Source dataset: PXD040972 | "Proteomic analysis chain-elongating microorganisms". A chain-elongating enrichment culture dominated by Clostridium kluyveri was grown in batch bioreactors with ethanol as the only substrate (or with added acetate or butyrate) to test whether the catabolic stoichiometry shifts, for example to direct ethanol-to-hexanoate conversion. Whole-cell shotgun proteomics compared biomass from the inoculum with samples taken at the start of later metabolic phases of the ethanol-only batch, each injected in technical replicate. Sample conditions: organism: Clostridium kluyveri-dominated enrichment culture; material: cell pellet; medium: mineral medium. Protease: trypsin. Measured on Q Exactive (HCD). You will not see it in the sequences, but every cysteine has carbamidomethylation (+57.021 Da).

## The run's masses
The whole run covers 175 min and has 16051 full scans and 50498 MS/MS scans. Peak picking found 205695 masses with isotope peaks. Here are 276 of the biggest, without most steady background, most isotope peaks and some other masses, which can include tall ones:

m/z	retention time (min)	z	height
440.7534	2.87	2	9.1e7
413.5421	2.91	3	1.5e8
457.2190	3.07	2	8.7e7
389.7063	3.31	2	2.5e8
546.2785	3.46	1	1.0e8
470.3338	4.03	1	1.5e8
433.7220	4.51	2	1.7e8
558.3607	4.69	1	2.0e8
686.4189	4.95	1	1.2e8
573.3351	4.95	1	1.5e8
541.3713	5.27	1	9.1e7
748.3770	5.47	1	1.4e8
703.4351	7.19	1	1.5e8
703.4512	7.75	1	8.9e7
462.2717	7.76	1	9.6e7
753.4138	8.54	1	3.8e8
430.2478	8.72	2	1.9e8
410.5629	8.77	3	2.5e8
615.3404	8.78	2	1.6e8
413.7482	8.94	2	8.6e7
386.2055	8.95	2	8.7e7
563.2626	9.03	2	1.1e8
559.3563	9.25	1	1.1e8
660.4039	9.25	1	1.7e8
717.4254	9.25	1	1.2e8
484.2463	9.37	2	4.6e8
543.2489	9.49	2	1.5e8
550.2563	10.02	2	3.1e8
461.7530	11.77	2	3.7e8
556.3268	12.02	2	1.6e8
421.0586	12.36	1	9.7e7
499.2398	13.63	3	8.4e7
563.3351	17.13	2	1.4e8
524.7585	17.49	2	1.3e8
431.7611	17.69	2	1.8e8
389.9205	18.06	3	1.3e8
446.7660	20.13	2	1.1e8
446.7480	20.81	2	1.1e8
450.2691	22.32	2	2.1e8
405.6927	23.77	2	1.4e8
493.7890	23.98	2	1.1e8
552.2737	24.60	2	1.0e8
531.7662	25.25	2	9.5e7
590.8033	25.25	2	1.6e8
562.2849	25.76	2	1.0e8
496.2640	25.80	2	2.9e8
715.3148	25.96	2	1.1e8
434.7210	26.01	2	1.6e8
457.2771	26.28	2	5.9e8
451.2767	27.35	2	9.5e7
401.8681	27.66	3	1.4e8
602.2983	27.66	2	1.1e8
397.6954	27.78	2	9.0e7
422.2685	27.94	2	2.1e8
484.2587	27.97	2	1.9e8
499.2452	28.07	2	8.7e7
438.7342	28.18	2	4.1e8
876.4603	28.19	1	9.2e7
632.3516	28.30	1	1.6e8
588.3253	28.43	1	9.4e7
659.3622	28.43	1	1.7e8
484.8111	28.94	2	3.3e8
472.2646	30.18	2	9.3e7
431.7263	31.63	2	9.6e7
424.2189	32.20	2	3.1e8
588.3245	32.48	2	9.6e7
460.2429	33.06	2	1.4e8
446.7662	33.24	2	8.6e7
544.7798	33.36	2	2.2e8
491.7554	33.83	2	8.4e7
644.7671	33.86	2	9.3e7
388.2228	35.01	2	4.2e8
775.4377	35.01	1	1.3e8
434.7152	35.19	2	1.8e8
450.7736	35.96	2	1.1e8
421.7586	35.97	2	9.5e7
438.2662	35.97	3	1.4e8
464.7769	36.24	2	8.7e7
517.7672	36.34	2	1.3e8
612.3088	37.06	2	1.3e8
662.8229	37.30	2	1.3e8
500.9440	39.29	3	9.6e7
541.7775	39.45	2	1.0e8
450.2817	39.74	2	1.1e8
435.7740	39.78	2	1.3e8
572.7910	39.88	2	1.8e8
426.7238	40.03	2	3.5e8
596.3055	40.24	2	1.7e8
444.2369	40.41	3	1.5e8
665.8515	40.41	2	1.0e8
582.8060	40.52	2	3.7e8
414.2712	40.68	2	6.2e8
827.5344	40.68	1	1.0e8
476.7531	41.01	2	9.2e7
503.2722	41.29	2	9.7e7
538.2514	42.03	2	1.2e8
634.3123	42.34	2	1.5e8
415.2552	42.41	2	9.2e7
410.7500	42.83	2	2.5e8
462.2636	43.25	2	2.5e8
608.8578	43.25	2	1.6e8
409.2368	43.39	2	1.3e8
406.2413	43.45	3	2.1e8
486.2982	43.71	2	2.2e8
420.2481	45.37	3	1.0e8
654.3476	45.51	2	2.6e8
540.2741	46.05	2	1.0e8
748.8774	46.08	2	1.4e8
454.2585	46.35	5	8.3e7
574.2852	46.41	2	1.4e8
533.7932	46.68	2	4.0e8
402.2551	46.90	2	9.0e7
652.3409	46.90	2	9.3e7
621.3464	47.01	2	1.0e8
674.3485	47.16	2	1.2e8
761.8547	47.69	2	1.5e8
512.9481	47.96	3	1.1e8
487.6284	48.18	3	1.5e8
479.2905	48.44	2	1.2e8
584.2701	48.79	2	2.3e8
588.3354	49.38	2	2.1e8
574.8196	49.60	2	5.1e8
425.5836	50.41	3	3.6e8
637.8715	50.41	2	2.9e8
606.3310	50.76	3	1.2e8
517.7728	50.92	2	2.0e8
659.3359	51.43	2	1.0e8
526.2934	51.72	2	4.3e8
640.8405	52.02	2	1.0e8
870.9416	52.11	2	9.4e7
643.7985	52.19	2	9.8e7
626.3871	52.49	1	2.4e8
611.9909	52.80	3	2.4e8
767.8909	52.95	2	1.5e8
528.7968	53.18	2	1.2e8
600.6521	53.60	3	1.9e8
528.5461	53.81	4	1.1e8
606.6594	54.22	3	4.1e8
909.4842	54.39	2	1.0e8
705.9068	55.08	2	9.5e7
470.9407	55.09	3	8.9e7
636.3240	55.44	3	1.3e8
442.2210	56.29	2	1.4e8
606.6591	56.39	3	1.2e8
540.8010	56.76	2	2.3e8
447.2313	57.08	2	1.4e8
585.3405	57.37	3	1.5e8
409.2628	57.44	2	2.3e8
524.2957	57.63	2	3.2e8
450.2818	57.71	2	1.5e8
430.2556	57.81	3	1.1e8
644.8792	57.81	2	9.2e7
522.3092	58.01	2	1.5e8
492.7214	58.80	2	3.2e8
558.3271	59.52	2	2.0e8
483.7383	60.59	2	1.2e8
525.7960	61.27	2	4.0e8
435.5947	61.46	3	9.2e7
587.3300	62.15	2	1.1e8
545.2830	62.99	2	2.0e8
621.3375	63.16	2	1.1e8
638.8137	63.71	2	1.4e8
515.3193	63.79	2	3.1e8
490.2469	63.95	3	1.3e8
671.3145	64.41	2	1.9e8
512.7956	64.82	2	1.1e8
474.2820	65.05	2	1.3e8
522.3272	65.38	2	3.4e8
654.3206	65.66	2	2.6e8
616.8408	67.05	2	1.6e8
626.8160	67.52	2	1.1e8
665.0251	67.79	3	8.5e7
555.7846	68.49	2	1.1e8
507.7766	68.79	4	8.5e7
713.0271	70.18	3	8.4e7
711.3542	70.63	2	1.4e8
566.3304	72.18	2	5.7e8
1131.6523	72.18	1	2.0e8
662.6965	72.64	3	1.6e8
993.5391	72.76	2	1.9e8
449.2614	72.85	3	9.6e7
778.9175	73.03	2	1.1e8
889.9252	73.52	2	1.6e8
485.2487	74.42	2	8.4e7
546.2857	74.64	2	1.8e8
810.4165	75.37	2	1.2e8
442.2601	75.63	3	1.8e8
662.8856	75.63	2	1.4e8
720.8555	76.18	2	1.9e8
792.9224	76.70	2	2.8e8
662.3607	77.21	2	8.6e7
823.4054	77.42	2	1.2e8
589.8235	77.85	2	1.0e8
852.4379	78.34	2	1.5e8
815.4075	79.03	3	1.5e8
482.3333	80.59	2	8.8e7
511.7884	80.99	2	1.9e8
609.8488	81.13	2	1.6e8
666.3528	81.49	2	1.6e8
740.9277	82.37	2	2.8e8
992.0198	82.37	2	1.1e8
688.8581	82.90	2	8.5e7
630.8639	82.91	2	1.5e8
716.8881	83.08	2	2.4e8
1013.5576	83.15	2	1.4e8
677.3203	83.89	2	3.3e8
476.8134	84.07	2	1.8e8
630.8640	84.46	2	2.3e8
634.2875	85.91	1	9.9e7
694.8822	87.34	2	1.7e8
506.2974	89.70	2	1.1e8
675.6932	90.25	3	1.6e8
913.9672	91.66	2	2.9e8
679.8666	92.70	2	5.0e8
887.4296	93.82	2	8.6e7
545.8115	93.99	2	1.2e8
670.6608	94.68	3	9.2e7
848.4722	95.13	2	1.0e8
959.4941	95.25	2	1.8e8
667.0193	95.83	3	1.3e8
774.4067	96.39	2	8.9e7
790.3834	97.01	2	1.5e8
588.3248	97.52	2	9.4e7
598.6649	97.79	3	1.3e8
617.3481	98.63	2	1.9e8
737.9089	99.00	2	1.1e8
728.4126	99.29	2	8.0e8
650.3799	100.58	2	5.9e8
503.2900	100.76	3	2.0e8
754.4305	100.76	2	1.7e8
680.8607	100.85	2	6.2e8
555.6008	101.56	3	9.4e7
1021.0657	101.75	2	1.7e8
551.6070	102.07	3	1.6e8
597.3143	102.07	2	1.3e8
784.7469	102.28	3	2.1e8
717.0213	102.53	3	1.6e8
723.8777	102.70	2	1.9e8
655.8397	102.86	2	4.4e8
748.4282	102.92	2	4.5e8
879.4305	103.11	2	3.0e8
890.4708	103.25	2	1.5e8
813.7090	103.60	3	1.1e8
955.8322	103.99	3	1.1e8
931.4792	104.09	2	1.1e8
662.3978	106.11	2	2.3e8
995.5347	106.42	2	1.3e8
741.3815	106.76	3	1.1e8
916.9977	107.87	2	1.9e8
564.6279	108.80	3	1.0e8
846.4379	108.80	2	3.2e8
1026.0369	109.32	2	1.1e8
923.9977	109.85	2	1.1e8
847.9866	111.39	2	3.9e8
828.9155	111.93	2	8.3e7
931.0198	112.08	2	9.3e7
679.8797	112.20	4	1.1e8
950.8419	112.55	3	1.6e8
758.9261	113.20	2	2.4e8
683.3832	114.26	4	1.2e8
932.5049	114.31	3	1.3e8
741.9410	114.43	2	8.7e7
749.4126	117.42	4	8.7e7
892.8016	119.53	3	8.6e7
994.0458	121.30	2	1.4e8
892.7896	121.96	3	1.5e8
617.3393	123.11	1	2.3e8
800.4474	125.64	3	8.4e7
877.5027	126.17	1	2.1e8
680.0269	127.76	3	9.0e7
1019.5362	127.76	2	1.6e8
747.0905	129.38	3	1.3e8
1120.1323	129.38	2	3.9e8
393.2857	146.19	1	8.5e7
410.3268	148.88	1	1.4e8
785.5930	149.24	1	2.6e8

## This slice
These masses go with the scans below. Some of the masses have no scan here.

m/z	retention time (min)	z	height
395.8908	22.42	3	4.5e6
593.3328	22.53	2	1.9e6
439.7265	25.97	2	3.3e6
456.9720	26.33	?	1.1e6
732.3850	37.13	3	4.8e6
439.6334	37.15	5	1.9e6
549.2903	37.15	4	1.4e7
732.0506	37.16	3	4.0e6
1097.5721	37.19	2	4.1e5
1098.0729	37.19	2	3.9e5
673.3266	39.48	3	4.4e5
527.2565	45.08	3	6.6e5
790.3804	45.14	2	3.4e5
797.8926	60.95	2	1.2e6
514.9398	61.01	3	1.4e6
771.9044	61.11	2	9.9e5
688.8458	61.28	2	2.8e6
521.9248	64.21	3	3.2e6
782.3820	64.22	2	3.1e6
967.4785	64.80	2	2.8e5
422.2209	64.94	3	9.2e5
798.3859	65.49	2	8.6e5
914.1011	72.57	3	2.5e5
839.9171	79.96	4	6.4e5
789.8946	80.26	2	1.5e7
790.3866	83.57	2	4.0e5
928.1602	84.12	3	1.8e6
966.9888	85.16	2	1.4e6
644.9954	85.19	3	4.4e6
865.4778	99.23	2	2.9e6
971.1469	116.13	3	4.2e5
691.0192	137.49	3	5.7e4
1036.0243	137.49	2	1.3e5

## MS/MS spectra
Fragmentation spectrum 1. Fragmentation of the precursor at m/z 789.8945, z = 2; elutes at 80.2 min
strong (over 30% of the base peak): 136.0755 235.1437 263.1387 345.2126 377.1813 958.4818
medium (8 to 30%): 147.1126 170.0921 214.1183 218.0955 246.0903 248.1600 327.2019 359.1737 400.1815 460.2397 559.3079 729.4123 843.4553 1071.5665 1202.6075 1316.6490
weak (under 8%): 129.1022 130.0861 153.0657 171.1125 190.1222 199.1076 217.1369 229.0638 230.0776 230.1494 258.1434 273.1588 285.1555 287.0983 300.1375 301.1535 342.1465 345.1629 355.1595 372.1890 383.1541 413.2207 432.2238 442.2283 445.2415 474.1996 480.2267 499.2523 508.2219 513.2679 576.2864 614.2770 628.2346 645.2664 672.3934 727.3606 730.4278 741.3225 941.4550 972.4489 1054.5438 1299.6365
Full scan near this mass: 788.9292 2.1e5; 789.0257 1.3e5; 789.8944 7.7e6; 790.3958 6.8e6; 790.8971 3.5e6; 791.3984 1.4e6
Peak assignments: 136.0755 is imm. Y, 235.1437 is a2, 345.2126 is y3, 377.1813 is b3, 958.4818 is y9, 263.1387 is b2, 1071.5665 is y10, 460.2397 is y4, 559.3079 is y5, 218.0955 is NM-CO internal, 246.0903 is NM internal, 843.4553 is y8, 1316.6490 is y12, 147.1126 is y1, 359.1737 is b3-H2O, 729.4123 is y7, 214.1183 is VN internal, 248.1600 is y2, 1202.6075 is y11, 327.2019 is y3-H2O, 400.1815 is IDNG internal, 129.1022 is y1-H2O, 199.1076 is PT internal, 287.0983 is DNG internal, 508.2219 is b4, 442.2283 is y4-H2O, 285.1555 is NGI internal, 130.0861 is y1-NH3, 171.1125 is GI internal, 230.1494 is y2-H2O, 941.4550 is y9-NH3, 672.3934 is y6, 1054.5438 is y10-NH3, 474.1996 is NMID internal, 480.2267 is a4, 230.0776 is DN internal
Peptide call: YVNMIDNGIVDPTK [confident]

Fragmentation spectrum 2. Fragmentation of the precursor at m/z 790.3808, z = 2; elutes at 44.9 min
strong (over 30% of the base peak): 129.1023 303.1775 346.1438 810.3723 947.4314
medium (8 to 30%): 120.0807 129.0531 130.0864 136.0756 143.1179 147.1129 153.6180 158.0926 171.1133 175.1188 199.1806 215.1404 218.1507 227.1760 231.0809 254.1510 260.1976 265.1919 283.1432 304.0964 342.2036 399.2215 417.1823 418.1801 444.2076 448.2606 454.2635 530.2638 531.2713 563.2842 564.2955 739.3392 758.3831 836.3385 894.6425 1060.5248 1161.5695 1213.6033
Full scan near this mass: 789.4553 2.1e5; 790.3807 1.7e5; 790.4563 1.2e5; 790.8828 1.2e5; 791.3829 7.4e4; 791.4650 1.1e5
Peak assignments: 303.1775 is y2, 947.4314 is y8, 810.3723 is y7, 175.1188 is y1, 1060.5248 is y9, 143.1179 is a2, 739.3392 is y6, 171.1133 is b2, 1161.5695 is y10, 158.0926 is y1-NH3, 254.1510 is b3-CH4SO, 136.0756 is imm. Y, 758.3831 is p-CH4SO++
Peptide call: GLM[Oxidation]TTIHAYTGDQR [confident]

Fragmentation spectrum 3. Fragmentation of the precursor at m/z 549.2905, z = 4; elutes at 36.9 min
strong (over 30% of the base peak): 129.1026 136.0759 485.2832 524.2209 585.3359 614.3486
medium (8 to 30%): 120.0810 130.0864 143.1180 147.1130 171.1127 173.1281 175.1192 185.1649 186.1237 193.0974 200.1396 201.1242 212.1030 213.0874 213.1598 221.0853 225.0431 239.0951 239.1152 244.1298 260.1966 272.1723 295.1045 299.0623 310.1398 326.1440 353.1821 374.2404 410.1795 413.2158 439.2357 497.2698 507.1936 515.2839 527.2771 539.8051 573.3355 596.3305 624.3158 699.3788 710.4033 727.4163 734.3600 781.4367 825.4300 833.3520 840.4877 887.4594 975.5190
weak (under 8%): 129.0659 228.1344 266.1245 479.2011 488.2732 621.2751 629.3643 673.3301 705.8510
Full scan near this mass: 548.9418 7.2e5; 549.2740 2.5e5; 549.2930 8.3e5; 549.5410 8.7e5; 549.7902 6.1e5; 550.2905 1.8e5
Peak assignments: 136.0759 is imm. Y, 129.1026 is y1-H2O, 614.3486 is b6, 147.1130 is y1, 624.3158 is y12++, 734.3600 is y14++, 515.2839 is b5, 130.0864 is y1-NH3, 410.1795 is SQGH internal, 374.2404 is y3, 573.3355 is y5, 710.4033 is y6, 260.1966 is y2, 781.4367 is y7, 244.1298 is b2, 497.2698 is b5-H2O, 975.5190 is y9, 705.8510 is y13++, 266.1245 is GHA internal
Peptide call: DKTVAVLGYGSQGHAHAQNLK [confident]

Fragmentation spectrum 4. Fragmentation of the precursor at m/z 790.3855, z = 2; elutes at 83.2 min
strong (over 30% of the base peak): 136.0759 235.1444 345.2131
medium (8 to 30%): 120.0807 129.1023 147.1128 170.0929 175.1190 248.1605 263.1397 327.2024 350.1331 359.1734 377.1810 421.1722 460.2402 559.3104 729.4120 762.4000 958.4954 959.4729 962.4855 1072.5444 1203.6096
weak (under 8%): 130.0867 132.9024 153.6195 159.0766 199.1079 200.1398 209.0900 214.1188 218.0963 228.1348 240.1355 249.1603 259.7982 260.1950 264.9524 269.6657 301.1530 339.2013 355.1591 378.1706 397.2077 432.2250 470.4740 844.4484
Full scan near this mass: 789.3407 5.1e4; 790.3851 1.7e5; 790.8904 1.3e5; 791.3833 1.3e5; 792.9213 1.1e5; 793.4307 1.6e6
Against scan 1, the neutral mass is about 0.98 Da heavier. Recurring here: that scan's b2, b3, y1, y2, y3, y4, y5 and y7. Moved by the same mass: that scan's y8 to 844.4484, y9 to 959.4729, y10 to 1072.5444, y11 to 1203.6096.
Peak assignments: 136.0759 is imm. Y, 235.1444 is a2, 345.2131 is y3, 377.1810 is b3, 263.1397 is b2, 959.4729 is y9, 460.2402 is y4, 729.4120 is y7, 147.1128 is y1, 129.1023 is y1-H2O, 559.3104 is y5, 1072.5444 is y10, 1203.6096 is y11, 248.1605 is y2, 327.2024 is y3-H2O, 359.1734 is b3-H2O, 130.0867 is y1-NH3, 214.1188 is VN internal, 844.4484 is y8, 199.1079 is PT internal
Peptide call: YVNMIDN[Deamidated]GIVDPTK [confident]

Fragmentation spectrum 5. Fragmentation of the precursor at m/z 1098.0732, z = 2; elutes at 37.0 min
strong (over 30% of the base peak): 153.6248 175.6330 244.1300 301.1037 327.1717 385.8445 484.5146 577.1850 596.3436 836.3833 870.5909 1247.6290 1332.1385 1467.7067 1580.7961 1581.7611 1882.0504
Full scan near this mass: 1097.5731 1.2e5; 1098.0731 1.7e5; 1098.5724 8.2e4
Peak assignments: 1247.6290 is y12, 1467.7067 is y14, 1580.7961 is y15, 244.1300 is b2, 596.3436 is b6-H2O, 327.1717 is b3-H2O
Peptide call: DKTVAVLGYGSQGHAHAQNLK at M+1 [possible]

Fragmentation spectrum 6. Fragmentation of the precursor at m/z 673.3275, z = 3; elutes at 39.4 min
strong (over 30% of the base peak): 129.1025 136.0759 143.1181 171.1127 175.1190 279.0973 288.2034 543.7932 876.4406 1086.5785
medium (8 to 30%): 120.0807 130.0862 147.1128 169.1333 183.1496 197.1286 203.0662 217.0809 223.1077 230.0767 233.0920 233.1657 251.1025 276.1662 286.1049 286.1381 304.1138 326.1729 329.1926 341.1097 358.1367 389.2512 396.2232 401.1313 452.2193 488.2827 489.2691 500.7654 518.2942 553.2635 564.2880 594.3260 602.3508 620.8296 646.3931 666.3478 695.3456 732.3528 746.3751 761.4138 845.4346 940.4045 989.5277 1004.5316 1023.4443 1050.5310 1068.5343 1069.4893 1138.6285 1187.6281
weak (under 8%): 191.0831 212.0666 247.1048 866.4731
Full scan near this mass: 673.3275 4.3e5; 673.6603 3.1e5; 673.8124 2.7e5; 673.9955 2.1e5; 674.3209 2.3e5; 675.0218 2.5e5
Peak assignments: 143.1181 is a2, 1086.5785 is y9, 175.1190 is y1, 171.1127 is b2, 288.2034 is y2, 543.7932 is y9++, 876.4406 is y7, 646.3931 is y5, 989.5277 is y8, 518.2942 is y4, 304.1138 is TSD internal, 389.2512 is y3, 1187.6281 is y10, 761.4138 is y6, 286.1049 is TSD-H2O internal, 358.1367 is DNQ internal, 695.3456 is y12++, 286.1381 is b3, 326.1729 is PID internal
Peptide call: AVDNQTSDTPIDDKETIR [confident]

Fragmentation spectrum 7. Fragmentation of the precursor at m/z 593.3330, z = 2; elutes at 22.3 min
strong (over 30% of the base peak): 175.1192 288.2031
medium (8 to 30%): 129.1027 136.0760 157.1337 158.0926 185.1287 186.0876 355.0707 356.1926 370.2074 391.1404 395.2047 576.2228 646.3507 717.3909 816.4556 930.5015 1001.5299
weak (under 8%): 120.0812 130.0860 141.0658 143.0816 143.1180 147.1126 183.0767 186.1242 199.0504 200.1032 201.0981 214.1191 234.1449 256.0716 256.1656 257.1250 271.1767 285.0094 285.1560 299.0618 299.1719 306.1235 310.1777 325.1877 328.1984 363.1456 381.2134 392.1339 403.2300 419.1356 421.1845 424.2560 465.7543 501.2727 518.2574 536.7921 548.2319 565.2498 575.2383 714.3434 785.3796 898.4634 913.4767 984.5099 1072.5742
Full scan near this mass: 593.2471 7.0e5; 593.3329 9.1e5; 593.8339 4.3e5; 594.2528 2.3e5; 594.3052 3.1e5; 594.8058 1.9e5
Peak assignments: 288.2031 is y2, 175.1192 is y1, 717.3909 is y6, 185.1287 is b2, 158.0926 is y1-NH3, 157.1337 is a2, 1001.5299 is y9, 186.0876 is AN internal, 646.3507 is y5, 356.1926 is AANV internal, 930.5015 is y8, 816.4556 is y7, 370.2074 is b4, 257.1250 is AAN internal, 536.7921 is y10++, 403.2300 is y3, 518.2574 is y4, 186.1242 is NV-CO internal, 285.1560 is ANV internal, 898.4634 is b9, 256.1656 is b3, 465.7543 is y8++, 501.2727 is y9++, 271.1767 is y2-NH3, 984.5099 is y9-NH3, 143.0816 is AA internal, 913.4767 is y8-NH3, 1072.5742 is y10, 214.1191 is NV internal
Peptide call: IAANVAKDDIR [confident]

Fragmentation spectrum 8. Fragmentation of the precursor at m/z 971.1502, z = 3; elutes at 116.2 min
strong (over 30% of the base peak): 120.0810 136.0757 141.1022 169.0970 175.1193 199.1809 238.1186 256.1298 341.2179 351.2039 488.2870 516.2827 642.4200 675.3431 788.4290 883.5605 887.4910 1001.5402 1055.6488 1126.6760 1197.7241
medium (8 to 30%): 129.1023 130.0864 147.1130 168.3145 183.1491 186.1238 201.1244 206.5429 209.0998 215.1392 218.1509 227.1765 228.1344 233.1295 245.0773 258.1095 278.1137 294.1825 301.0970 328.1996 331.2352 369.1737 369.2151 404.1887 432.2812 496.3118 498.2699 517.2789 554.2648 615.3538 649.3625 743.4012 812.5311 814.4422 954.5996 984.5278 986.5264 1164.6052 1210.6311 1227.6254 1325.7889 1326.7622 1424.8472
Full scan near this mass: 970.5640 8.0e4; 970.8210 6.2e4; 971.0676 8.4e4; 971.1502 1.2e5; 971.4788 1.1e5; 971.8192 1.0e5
Peak assignments: 788.4290 is y7, 675.3431 is y6, 1001.5402 is y9, 136.0757 is imm. Y, 175.1193 is y1, 199.1809 is a2, 120.0810 is imm. F, 887.4910 is y8, 404.1887 is y3, 517.2789 is y4, 1164.6052 is y10, 1227.6254 is b11, 227.1765 is b2
Peptide call: LIGDYLHQSSIFDEQYNVISAINDR at M+1 [probable]

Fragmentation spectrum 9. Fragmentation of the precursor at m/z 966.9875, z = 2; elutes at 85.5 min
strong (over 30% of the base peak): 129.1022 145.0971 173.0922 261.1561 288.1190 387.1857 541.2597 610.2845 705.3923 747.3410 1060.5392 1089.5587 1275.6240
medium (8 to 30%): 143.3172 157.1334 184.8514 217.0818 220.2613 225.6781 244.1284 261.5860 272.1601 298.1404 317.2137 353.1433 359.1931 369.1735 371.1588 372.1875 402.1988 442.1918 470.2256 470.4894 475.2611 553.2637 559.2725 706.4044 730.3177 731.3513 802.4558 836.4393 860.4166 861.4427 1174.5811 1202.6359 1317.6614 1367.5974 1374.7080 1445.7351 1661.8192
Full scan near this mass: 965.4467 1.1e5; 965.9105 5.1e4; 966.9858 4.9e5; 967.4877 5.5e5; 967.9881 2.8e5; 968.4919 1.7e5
Peak assignments: 173.0922 is b2, 747.3410 is y6, 129.1022 is y1-H2O, 1275.6240 is y11, 145.0971 is a2, 288.1190 is SEA internal, 610.2845 is y5, 387.1857 is AVSE internal, 261.1561 is y2, 541.2597 is b6-H2O, 1060.5392 is y9, 860.4166 is y7, 272.1601 is b3, 1661.8192 is y15, 217.0818 is SE internal, 470.2256 is b5-H2O, 1374.7080 is y12, 359.1931 is b4, 402.1988 is VTNS internal, 553.2637 is y4, 1445.7351 is y13, 1174.5811 is y10, 559.2725 is b6, 730.3177 is y6-NH3, 244.1284 is y2-NH3, 372.1875 is y3-H2O
Peptide call: TAVSEAVTNSIIHGYENK [confident]

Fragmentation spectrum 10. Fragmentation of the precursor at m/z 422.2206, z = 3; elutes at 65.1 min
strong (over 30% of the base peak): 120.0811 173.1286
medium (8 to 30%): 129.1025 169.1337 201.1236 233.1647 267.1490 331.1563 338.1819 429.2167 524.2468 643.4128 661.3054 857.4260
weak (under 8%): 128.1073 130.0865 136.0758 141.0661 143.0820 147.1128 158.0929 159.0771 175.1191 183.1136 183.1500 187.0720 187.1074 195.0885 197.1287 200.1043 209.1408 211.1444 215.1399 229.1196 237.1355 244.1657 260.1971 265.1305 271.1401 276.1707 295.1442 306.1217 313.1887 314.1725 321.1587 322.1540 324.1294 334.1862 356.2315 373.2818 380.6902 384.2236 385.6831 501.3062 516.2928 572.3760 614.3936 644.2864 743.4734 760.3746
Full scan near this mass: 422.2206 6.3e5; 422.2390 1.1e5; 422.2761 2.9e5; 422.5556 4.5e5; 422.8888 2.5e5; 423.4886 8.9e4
Peak assignments: 120.0811 is imm. F, 331.1563 is y5++, 661.3054 is y5, 267.1490 is a2, 524.2468 is y4, 857.4260 is y7, 169.1337 is PV-CO internal, 338.1819 is y2, 429.2167 is y7++, 175.1191 is y1, 760.3746 is y6, 295.1442 is b2, 197.1287 is PV internal, 237.1355 is VH internal, 211.1444 is IP internal, 136.0758 is imm. Y, 334.1862 is PVH internal, 380.6902 is y6++, 195.0885 is HG internal, 324.1294 is HGE internal, 183.1500 is IP-CO internal, 158.0929 is y1-NH3, 321.1587 is y2-NH3, 322.1540 is y5-H2O++, 159.0771 is GE-CO internal, 209.1408 is VH-CO internal, 187.0720 is GE internal, 306.1217 is HGE-H2O internal
Peptide call: FFIPVHGEYR [confident]

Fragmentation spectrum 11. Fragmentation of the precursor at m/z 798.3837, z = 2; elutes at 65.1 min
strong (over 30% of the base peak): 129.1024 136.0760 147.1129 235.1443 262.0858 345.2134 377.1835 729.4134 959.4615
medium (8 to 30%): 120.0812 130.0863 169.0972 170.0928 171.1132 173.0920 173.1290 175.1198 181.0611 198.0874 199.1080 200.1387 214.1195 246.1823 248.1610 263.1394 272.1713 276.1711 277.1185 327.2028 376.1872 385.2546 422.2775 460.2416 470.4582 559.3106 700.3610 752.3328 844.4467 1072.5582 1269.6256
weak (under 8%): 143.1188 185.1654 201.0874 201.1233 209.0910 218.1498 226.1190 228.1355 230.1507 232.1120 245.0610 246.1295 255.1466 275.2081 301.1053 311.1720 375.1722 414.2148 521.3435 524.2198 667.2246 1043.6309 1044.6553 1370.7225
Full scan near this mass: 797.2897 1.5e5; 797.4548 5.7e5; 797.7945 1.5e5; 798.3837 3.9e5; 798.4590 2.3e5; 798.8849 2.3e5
Against scan 4, the neutral mass is about 16.00 Da heavier. Recurring here: scan 4's y2, y3, y4, y5, y7, y8, y9 and y10.
Peak assignments: 136.0760 is imm. Y, 345.2134 is y3, 129.1024 is y1-H2O, 235.1443 is a2, 262.0858 is NM[Oxidation] internal, 959.4615 is y9, 729.4134 is y7, 147.1129 is y1, 377.1835 is b3, 460.2416 is y4, 559.3106 is y5, 263.1394 is b2, 1072.5582 is y10, 130.0863 is y1-NH3, 214.1195 is VN internal, 199.1080 is PT internal, 327.2028 is y3-H2O, 248.1610 is y2, 844.4467 is y8, 752.3328 is b6, 171.1132 is GI internal, 414.2148 is y8-NH3++, 524.2198 is b4, 230.1507 is y2-H2O, 375.1722 is NM[Oxidation]I internal, 143.1188 is GI-CO internal
Peptide call: YVNM[Oxidation]IDN[Deamidated]GIVDPTK [confident]

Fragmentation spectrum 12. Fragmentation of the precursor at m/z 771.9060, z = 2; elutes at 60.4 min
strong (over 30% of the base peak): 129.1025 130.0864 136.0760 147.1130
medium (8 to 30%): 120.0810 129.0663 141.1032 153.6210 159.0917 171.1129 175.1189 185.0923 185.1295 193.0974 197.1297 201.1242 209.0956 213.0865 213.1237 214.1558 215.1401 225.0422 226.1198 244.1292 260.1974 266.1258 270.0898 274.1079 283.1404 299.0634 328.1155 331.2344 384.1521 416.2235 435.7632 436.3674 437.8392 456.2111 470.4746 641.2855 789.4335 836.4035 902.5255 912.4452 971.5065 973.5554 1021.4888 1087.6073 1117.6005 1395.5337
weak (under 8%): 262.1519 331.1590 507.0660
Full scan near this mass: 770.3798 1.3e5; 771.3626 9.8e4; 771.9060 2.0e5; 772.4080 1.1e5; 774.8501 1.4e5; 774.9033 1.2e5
Peak assignments: 129.1025 is y1-H2O, 147.1130 is y1, 130.0864 is y1-NH3, 328.1155 is b3, 1087.6073 is y10, 331.2344 is y3, 260.1974 is y2, 902.5255 is y8, 973.5554 is y9, 456.2111 is b4, 789.4335 is y7, 213.0865 is b2, 641.2855 is b6, 185.0923 is a2
Peptide call: PDDKNALEESIALK [confident]

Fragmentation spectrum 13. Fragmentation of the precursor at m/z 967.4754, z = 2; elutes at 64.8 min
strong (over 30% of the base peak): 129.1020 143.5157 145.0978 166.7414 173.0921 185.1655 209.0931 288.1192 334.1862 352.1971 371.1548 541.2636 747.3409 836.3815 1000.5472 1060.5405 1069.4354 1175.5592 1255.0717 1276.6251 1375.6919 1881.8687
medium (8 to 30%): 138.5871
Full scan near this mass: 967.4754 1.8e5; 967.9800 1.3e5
Against scan 9, the neutral mass is about 0.98 Da heavier. The peaks in common include that scan's b2, y6 and y9. Moved by the same mass: scan 9's y10 to 1175.5592, y11 to 1276.6251, y12 to 1375.6919.
Peak assignments: 1276.6251 is y11, 288.1192 is SEA internal, 173.0921 is b2, 1060.5405 is y9, 1175.5592 is y10, 129.1020 is y1-H2O, 747.3409 is y6, 145.0978 is a2, 541.2636 is b6-H2O, 1375.6919 is y12
Peptide call: TAVSEAVTN[Deamidated]SIIHGYENK [probable]

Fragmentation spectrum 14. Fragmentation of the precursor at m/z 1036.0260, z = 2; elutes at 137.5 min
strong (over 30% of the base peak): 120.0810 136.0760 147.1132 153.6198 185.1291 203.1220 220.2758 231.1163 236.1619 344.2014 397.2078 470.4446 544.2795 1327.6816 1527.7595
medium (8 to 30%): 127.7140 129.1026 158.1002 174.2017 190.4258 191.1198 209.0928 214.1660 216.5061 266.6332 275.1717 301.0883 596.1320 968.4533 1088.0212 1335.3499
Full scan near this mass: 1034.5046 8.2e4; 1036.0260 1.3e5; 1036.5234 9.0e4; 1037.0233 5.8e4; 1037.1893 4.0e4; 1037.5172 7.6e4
Peak assignments: 231.1163 is b2, 203.1220 is a2, 344.2014 is b3, 544.2795 is b5, 120.0810 is imm. F, 185.1291 is LA internal, 397.2078 is y3, 147.1132 is y1, 1527.7595 is b14, 136.0760 is imm. Y, 129.1026 is y1-H2O
Peptide call: MVLAESIDDALQQIFSYK [probable]

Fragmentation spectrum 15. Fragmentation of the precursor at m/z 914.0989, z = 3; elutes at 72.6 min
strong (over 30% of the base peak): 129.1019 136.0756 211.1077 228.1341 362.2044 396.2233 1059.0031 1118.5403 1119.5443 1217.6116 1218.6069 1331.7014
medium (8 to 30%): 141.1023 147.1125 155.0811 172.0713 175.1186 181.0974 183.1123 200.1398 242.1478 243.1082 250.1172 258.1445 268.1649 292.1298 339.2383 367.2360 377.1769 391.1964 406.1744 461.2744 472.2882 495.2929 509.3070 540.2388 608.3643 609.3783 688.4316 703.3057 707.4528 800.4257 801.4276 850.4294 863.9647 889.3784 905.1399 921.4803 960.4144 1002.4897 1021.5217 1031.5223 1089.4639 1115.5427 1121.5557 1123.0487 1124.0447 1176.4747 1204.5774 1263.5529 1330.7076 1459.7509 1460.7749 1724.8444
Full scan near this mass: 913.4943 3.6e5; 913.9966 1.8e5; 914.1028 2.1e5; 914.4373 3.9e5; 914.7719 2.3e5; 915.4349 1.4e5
Peak assignments: no assignments
Peptide call: none found

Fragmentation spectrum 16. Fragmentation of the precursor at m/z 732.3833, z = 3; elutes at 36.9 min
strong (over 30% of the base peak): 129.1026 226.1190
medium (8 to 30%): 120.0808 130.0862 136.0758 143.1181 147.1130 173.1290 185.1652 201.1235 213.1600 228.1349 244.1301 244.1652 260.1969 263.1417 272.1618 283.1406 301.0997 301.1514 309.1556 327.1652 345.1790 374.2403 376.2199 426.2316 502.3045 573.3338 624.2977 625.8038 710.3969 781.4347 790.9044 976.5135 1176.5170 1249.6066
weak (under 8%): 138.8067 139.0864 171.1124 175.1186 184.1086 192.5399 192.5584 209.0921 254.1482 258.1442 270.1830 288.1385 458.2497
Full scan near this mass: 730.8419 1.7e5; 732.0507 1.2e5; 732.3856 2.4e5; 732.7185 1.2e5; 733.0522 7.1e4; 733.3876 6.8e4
Peak assignments: 129.1026 is y1-H2O, 226.1190 is b2-H2O, 147.1130 is y1, 136.0758 is imm. Y, 244.1301 is b2, 260.1969 is y2, 130.0862 is y1-NH3, 345.1790 is b3, 272.1618 is TVA internal, 790.9044 is y15++, 573.3338 is y5, 781.4347 is y7, 374.2403 is y3, 327.1652 is b3-H2O, 710.3969 is y6, 426.2316 is b4-H2O, 502.3045 is y4, 258.1442 is b5++, 270.1830 is VAV internal
Peptide call: DKTVAVLGYGSQGHAHAQNLK at M+1 [confident]

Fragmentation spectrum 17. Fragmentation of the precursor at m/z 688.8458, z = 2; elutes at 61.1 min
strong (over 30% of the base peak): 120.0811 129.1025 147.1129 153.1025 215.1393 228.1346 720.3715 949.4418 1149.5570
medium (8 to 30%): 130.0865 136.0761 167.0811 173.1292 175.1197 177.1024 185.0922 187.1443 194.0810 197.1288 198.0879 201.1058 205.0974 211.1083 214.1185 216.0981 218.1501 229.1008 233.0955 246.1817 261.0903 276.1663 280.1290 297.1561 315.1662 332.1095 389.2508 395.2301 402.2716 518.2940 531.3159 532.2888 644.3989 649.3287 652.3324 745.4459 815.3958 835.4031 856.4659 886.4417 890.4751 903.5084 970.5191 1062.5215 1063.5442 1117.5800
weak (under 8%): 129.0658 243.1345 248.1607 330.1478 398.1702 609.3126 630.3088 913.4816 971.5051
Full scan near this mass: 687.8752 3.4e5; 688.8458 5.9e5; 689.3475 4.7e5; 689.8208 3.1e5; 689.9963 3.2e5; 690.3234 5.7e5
Peak assignments: 1149.5570 is y10, 228.1346 is b2, 949.4418 is y8, 720.3715 is y6, 297.1561 is b3-H2O, 211.1083 is b2-NH3, 315.1662 is b3, 1062.5215 is y9, 175.1197 is y1, 835.4031 is y7, 389.2508 is y3, 649.3287 is y5, 518.2940 is y4, 276.1663 is y2, 630.3088 is y11-H2O++
Peptide call: VQSINDAMEITR [confident]

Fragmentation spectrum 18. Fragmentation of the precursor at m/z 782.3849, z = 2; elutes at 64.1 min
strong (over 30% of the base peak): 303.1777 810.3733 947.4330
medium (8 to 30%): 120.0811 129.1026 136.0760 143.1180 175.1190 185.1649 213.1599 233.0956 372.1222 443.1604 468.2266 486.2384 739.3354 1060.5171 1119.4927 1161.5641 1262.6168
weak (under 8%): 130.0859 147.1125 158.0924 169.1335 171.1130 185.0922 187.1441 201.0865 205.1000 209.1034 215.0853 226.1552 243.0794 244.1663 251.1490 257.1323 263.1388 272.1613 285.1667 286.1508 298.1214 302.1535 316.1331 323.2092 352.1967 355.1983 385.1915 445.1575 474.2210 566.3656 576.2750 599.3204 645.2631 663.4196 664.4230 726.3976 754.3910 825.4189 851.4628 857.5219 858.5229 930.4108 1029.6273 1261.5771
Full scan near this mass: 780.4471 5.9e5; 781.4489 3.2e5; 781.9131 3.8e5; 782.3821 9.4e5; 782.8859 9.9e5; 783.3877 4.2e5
Relative to scan 2, the neutral mass is about 15.99 Da lighter. Shared peaks include scan 2's b2, y1, y2, y6, y7, y8, y9 and y10.
Peak assignments: 303.1777 is y2, 947.4330 is y8, 810.3733 is y7, 739.3354 is y6, 1060.5171 is y9, 143.1180 is a2, 1161.5641 is y10, 175.1190 is y1, 486.2384 is b5-H2O, 136.0760 is imm. Y, 1262.6168 is y11, 233.0956 is MT internal, 754.3910 is b7, 171.1130 is b2, 474.2210 is y8++, 302.1535 is b3, 215.0853 is MT-H2O internal, 286.1508 is y2-NH3, 576.2750 is y5, 209.1034 is HA internal, 385.1915 is b4-H2O, 726.3976 is a7, 1261.5771 is b12, 599.3204 is b6-H2O, 205.1000 is MT-CO internal, 930.4108 is y8-NH3, 251.1490 is IH internal, 285.1667 is y2-H2O, 352.1967 is TIH internal, 158.0924 is y1-NH3
Peptide call: GLMTTIHAYTGDQR [confident]

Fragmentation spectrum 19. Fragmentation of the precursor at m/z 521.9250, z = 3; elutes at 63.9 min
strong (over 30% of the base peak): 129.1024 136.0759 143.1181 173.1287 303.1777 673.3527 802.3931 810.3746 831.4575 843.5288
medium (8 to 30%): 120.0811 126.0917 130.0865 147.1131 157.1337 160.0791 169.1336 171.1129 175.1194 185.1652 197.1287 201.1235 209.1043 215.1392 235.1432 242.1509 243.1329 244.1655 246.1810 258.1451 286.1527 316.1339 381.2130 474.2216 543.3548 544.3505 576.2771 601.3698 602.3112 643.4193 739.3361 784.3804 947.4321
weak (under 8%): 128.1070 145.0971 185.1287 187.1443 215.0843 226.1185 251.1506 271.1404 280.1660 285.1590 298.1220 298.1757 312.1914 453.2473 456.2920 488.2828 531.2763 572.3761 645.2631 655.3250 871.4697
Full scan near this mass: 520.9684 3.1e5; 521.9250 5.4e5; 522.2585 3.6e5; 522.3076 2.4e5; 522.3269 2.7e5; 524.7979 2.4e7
The same neutral mass as scan 18, in a different charge state and at about the same time. Recurring here: scan 18's b2, y1, y2, y5, y6, y7, y8 and y8++.
Peak assignments: 303.1777 is y2, 143.1181 is a2, 810.3746 is y7, 136.0759 is imm. Y, 739.3361 is y6, 947.4321 is y8, 175.1194 is y1, 474.2216 is y8++, 171.1129 is b2, 576.2771 is y5, 286.1527 is y2-NH3, 453.2473 is TTIH internal
Peptide call: GLMTTIHAYTGDQR [confident]

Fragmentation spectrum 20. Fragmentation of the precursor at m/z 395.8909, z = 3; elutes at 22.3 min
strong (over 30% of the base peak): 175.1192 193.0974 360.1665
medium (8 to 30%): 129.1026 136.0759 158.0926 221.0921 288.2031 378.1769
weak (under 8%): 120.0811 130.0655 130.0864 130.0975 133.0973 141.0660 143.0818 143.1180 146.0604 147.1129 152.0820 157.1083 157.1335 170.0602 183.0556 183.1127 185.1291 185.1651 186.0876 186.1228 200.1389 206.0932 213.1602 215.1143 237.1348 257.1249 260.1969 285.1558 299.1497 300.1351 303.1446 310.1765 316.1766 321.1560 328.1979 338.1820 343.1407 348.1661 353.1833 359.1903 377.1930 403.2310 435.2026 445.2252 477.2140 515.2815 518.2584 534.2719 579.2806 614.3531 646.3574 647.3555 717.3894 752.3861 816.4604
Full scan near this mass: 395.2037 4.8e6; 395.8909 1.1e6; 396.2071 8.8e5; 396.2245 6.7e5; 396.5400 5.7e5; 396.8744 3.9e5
The same neutral mass as scan 7, in a different charge state and at about the same time. The peaks in common include that scan's b2, y1, y2, y3, y4, y5, y6 and y7.
Peak assignments: 175.1192 is y1, 158.0926 is y1-NH3, 288.2031 is y2, 717.3894 is y6, 257.1249 is AAN internal, 157.1335 is a2, 646.3574 is y5, 518.2584 is y4, 157.1083 is y1-H2O, 816.4604 is y7, 285.1558 is ANV internal, 403.2310 is y3, 353.1833 is b4-NH3, 185.1291 is b2
Peptide call: IAANVAKDDIR [confident]

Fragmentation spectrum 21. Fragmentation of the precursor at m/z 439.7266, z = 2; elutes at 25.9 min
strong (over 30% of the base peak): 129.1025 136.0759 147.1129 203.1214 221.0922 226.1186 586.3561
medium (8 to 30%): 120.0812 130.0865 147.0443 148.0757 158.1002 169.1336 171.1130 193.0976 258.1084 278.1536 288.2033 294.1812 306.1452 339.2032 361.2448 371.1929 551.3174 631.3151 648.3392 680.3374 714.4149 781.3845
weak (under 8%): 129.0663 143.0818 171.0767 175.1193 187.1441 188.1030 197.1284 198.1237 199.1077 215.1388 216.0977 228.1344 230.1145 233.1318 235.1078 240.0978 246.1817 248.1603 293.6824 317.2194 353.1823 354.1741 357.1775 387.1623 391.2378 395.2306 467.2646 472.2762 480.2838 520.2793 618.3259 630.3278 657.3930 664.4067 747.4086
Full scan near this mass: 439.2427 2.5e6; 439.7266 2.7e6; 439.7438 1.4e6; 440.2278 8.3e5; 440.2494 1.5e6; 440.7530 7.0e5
Peak assignments: 203.1214 is a2, 129.1025 is y1-H2O, 147.1129 is y1, 130.0865 is y1-NH3, 278.1536 is y2, 631.3151 is y5-NH3, 371.1929 is QEI internal, 648.3392 is y5, 357.1775 is VQE internal, 747.4086 is y6, 391.2378 is y3, 630.3278 is y5-H2O, 353.1823 is QEI-H2O internal, 520.2793 is y4
Peptide call: MVQEIMK [confident]

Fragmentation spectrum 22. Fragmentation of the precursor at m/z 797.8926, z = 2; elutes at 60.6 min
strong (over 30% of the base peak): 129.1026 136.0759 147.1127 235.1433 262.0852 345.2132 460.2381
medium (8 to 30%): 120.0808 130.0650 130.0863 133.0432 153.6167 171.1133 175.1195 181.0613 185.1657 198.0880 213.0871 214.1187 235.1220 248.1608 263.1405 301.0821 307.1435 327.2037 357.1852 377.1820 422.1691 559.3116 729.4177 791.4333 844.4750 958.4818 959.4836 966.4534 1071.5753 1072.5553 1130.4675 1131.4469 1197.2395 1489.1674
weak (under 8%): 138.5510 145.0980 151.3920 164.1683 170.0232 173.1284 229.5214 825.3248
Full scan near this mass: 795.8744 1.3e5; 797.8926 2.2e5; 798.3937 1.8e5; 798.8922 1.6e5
Relative to scan 11, this peptide measures about 0.98 Da lighter. Recurring here: that scan's b2, b3, y1, y2, y3, y4, y5 and y7. Shifted by that mass: that scan's y9 to 958.4818, y10 to 1071.5753.
Peak assignments: 345.2132 is y3, 136.0759 is imm. Y, 235.1433 is a2, 129.1026 is y1-H2O, 262.0852 is NM[Oxidation] internal, 460.2381 is y4, 147.1127 is y1, 959.4836 is y9 isotope, 377.1820 is b3, 958.4818 is y9, 263.1405 is b2, 248.1608 is y2, 559.3116 is y5, 1071.5753 is y10, 130.0863 is y1-NH3, 729.4177 is y7, 327.2037 is y3-H2O, 171.1133 is GI internal, 213.0871 is DP internal, 214.1187 is VN internal
Peptide call: YVNM[Oxidation]IDNGIVDPTK [confident]

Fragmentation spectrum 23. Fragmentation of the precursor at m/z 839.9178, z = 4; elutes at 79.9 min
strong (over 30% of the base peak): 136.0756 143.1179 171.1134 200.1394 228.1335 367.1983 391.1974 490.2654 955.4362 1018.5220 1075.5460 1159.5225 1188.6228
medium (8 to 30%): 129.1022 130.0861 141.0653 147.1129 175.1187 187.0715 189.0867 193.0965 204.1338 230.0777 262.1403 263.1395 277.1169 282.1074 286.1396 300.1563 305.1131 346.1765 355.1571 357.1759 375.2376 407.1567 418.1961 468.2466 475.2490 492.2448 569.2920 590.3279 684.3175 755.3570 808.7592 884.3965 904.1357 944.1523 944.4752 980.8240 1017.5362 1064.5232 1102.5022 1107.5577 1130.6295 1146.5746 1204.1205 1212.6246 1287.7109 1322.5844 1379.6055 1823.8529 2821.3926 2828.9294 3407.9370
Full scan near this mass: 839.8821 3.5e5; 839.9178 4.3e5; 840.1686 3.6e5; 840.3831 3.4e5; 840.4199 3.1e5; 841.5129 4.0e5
Peak assignments: 143.1179 is a2, 171.1134 is b2, 286.1396 is b3, 1146.5746 is y10, 1107.5577 is y19++, 262.1403 is y2, 1212.6246 is y21++, 147.1129 is y1, 808.7592 is y21+++, 129.1022 is y1-H2O, 1204.1205 is y21-NH3++, 130.0861 is y1-NH3, 475.2490 is y4
Peptide call: AVDNQTSDTPIDDKETIRIPVSEEQVNVDK at M+1 [probable]

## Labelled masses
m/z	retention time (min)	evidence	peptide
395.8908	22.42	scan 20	IAANVAKDDIR
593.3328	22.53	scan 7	IAANVAKDDIR
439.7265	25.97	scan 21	MVQEIMK
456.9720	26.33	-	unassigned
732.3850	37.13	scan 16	DKTVAVLGYGSQGHAHAQNLK at M+1
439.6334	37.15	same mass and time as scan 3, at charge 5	DKTVAVLGYGSQGHAHAQNLK
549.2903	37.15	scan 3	DKTVAVLGYGSQGHAHAQNLK
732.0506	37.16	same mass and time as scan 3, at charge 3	DKTVAVLGYGSQGHAHAQNLK
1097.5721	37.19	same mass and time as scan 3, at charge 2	DKTVAVLGYGSQGHAHAQNLK
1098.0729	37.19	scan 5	DKTVAVLGYGSQGHAHAQNLK at M+1 (uncertain)
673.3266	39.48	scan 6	AVDNQTSDTPIDDKETIR
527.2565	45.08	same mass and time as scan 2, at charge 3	GLM[Oxidation]TTIHAYTGDQR
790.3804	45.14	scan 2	GLM[Oxidation]TTIHAYTGDQR
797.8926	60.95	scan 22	YVNM[Oxidation]IDNGIVDPTK
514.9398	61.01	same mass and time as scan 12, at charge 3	PDDKNALEESIALK
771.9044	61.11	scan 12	PDDKNALEESIALK
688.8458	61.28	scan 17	VQSINDAMEITR
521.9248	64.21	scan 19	GLMTTIHAYTGDQR
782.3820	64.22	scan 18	GLMTTIHAYTGDQR
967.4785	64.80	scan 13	TAVSEAVTN[Deamidated]SIIHGYENK
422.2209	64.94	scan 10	FFIPVHGEYR
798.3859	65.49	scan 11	YVNM[Oxidation]IDN[Deamidated]GIVDPTK
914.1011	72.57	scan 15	unassigned
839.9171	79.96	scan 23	AVDNQTSDTPIDDKETIRIPVSEEQVNVDK at M+1
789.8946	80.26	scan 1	YVNMIDNGIVDPTK
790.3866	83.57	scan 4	YVNMIDN[Deamidated]GIVDPTK
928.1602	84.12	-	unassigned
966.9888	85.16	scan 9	TAVSEAVTNSIIHGYENK
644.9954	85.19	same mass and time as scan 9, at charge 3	TAVSEAVTNSIIHGYENK
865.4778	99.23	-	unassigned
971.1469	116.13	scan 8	LIGDYLHQSSIFDEQYNVISAINDR at M+1
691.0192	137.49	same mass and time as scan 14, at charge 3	MVLAESIDDALQQIFSYK
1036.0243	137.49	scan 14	MVLAESIDDALQQIFSYK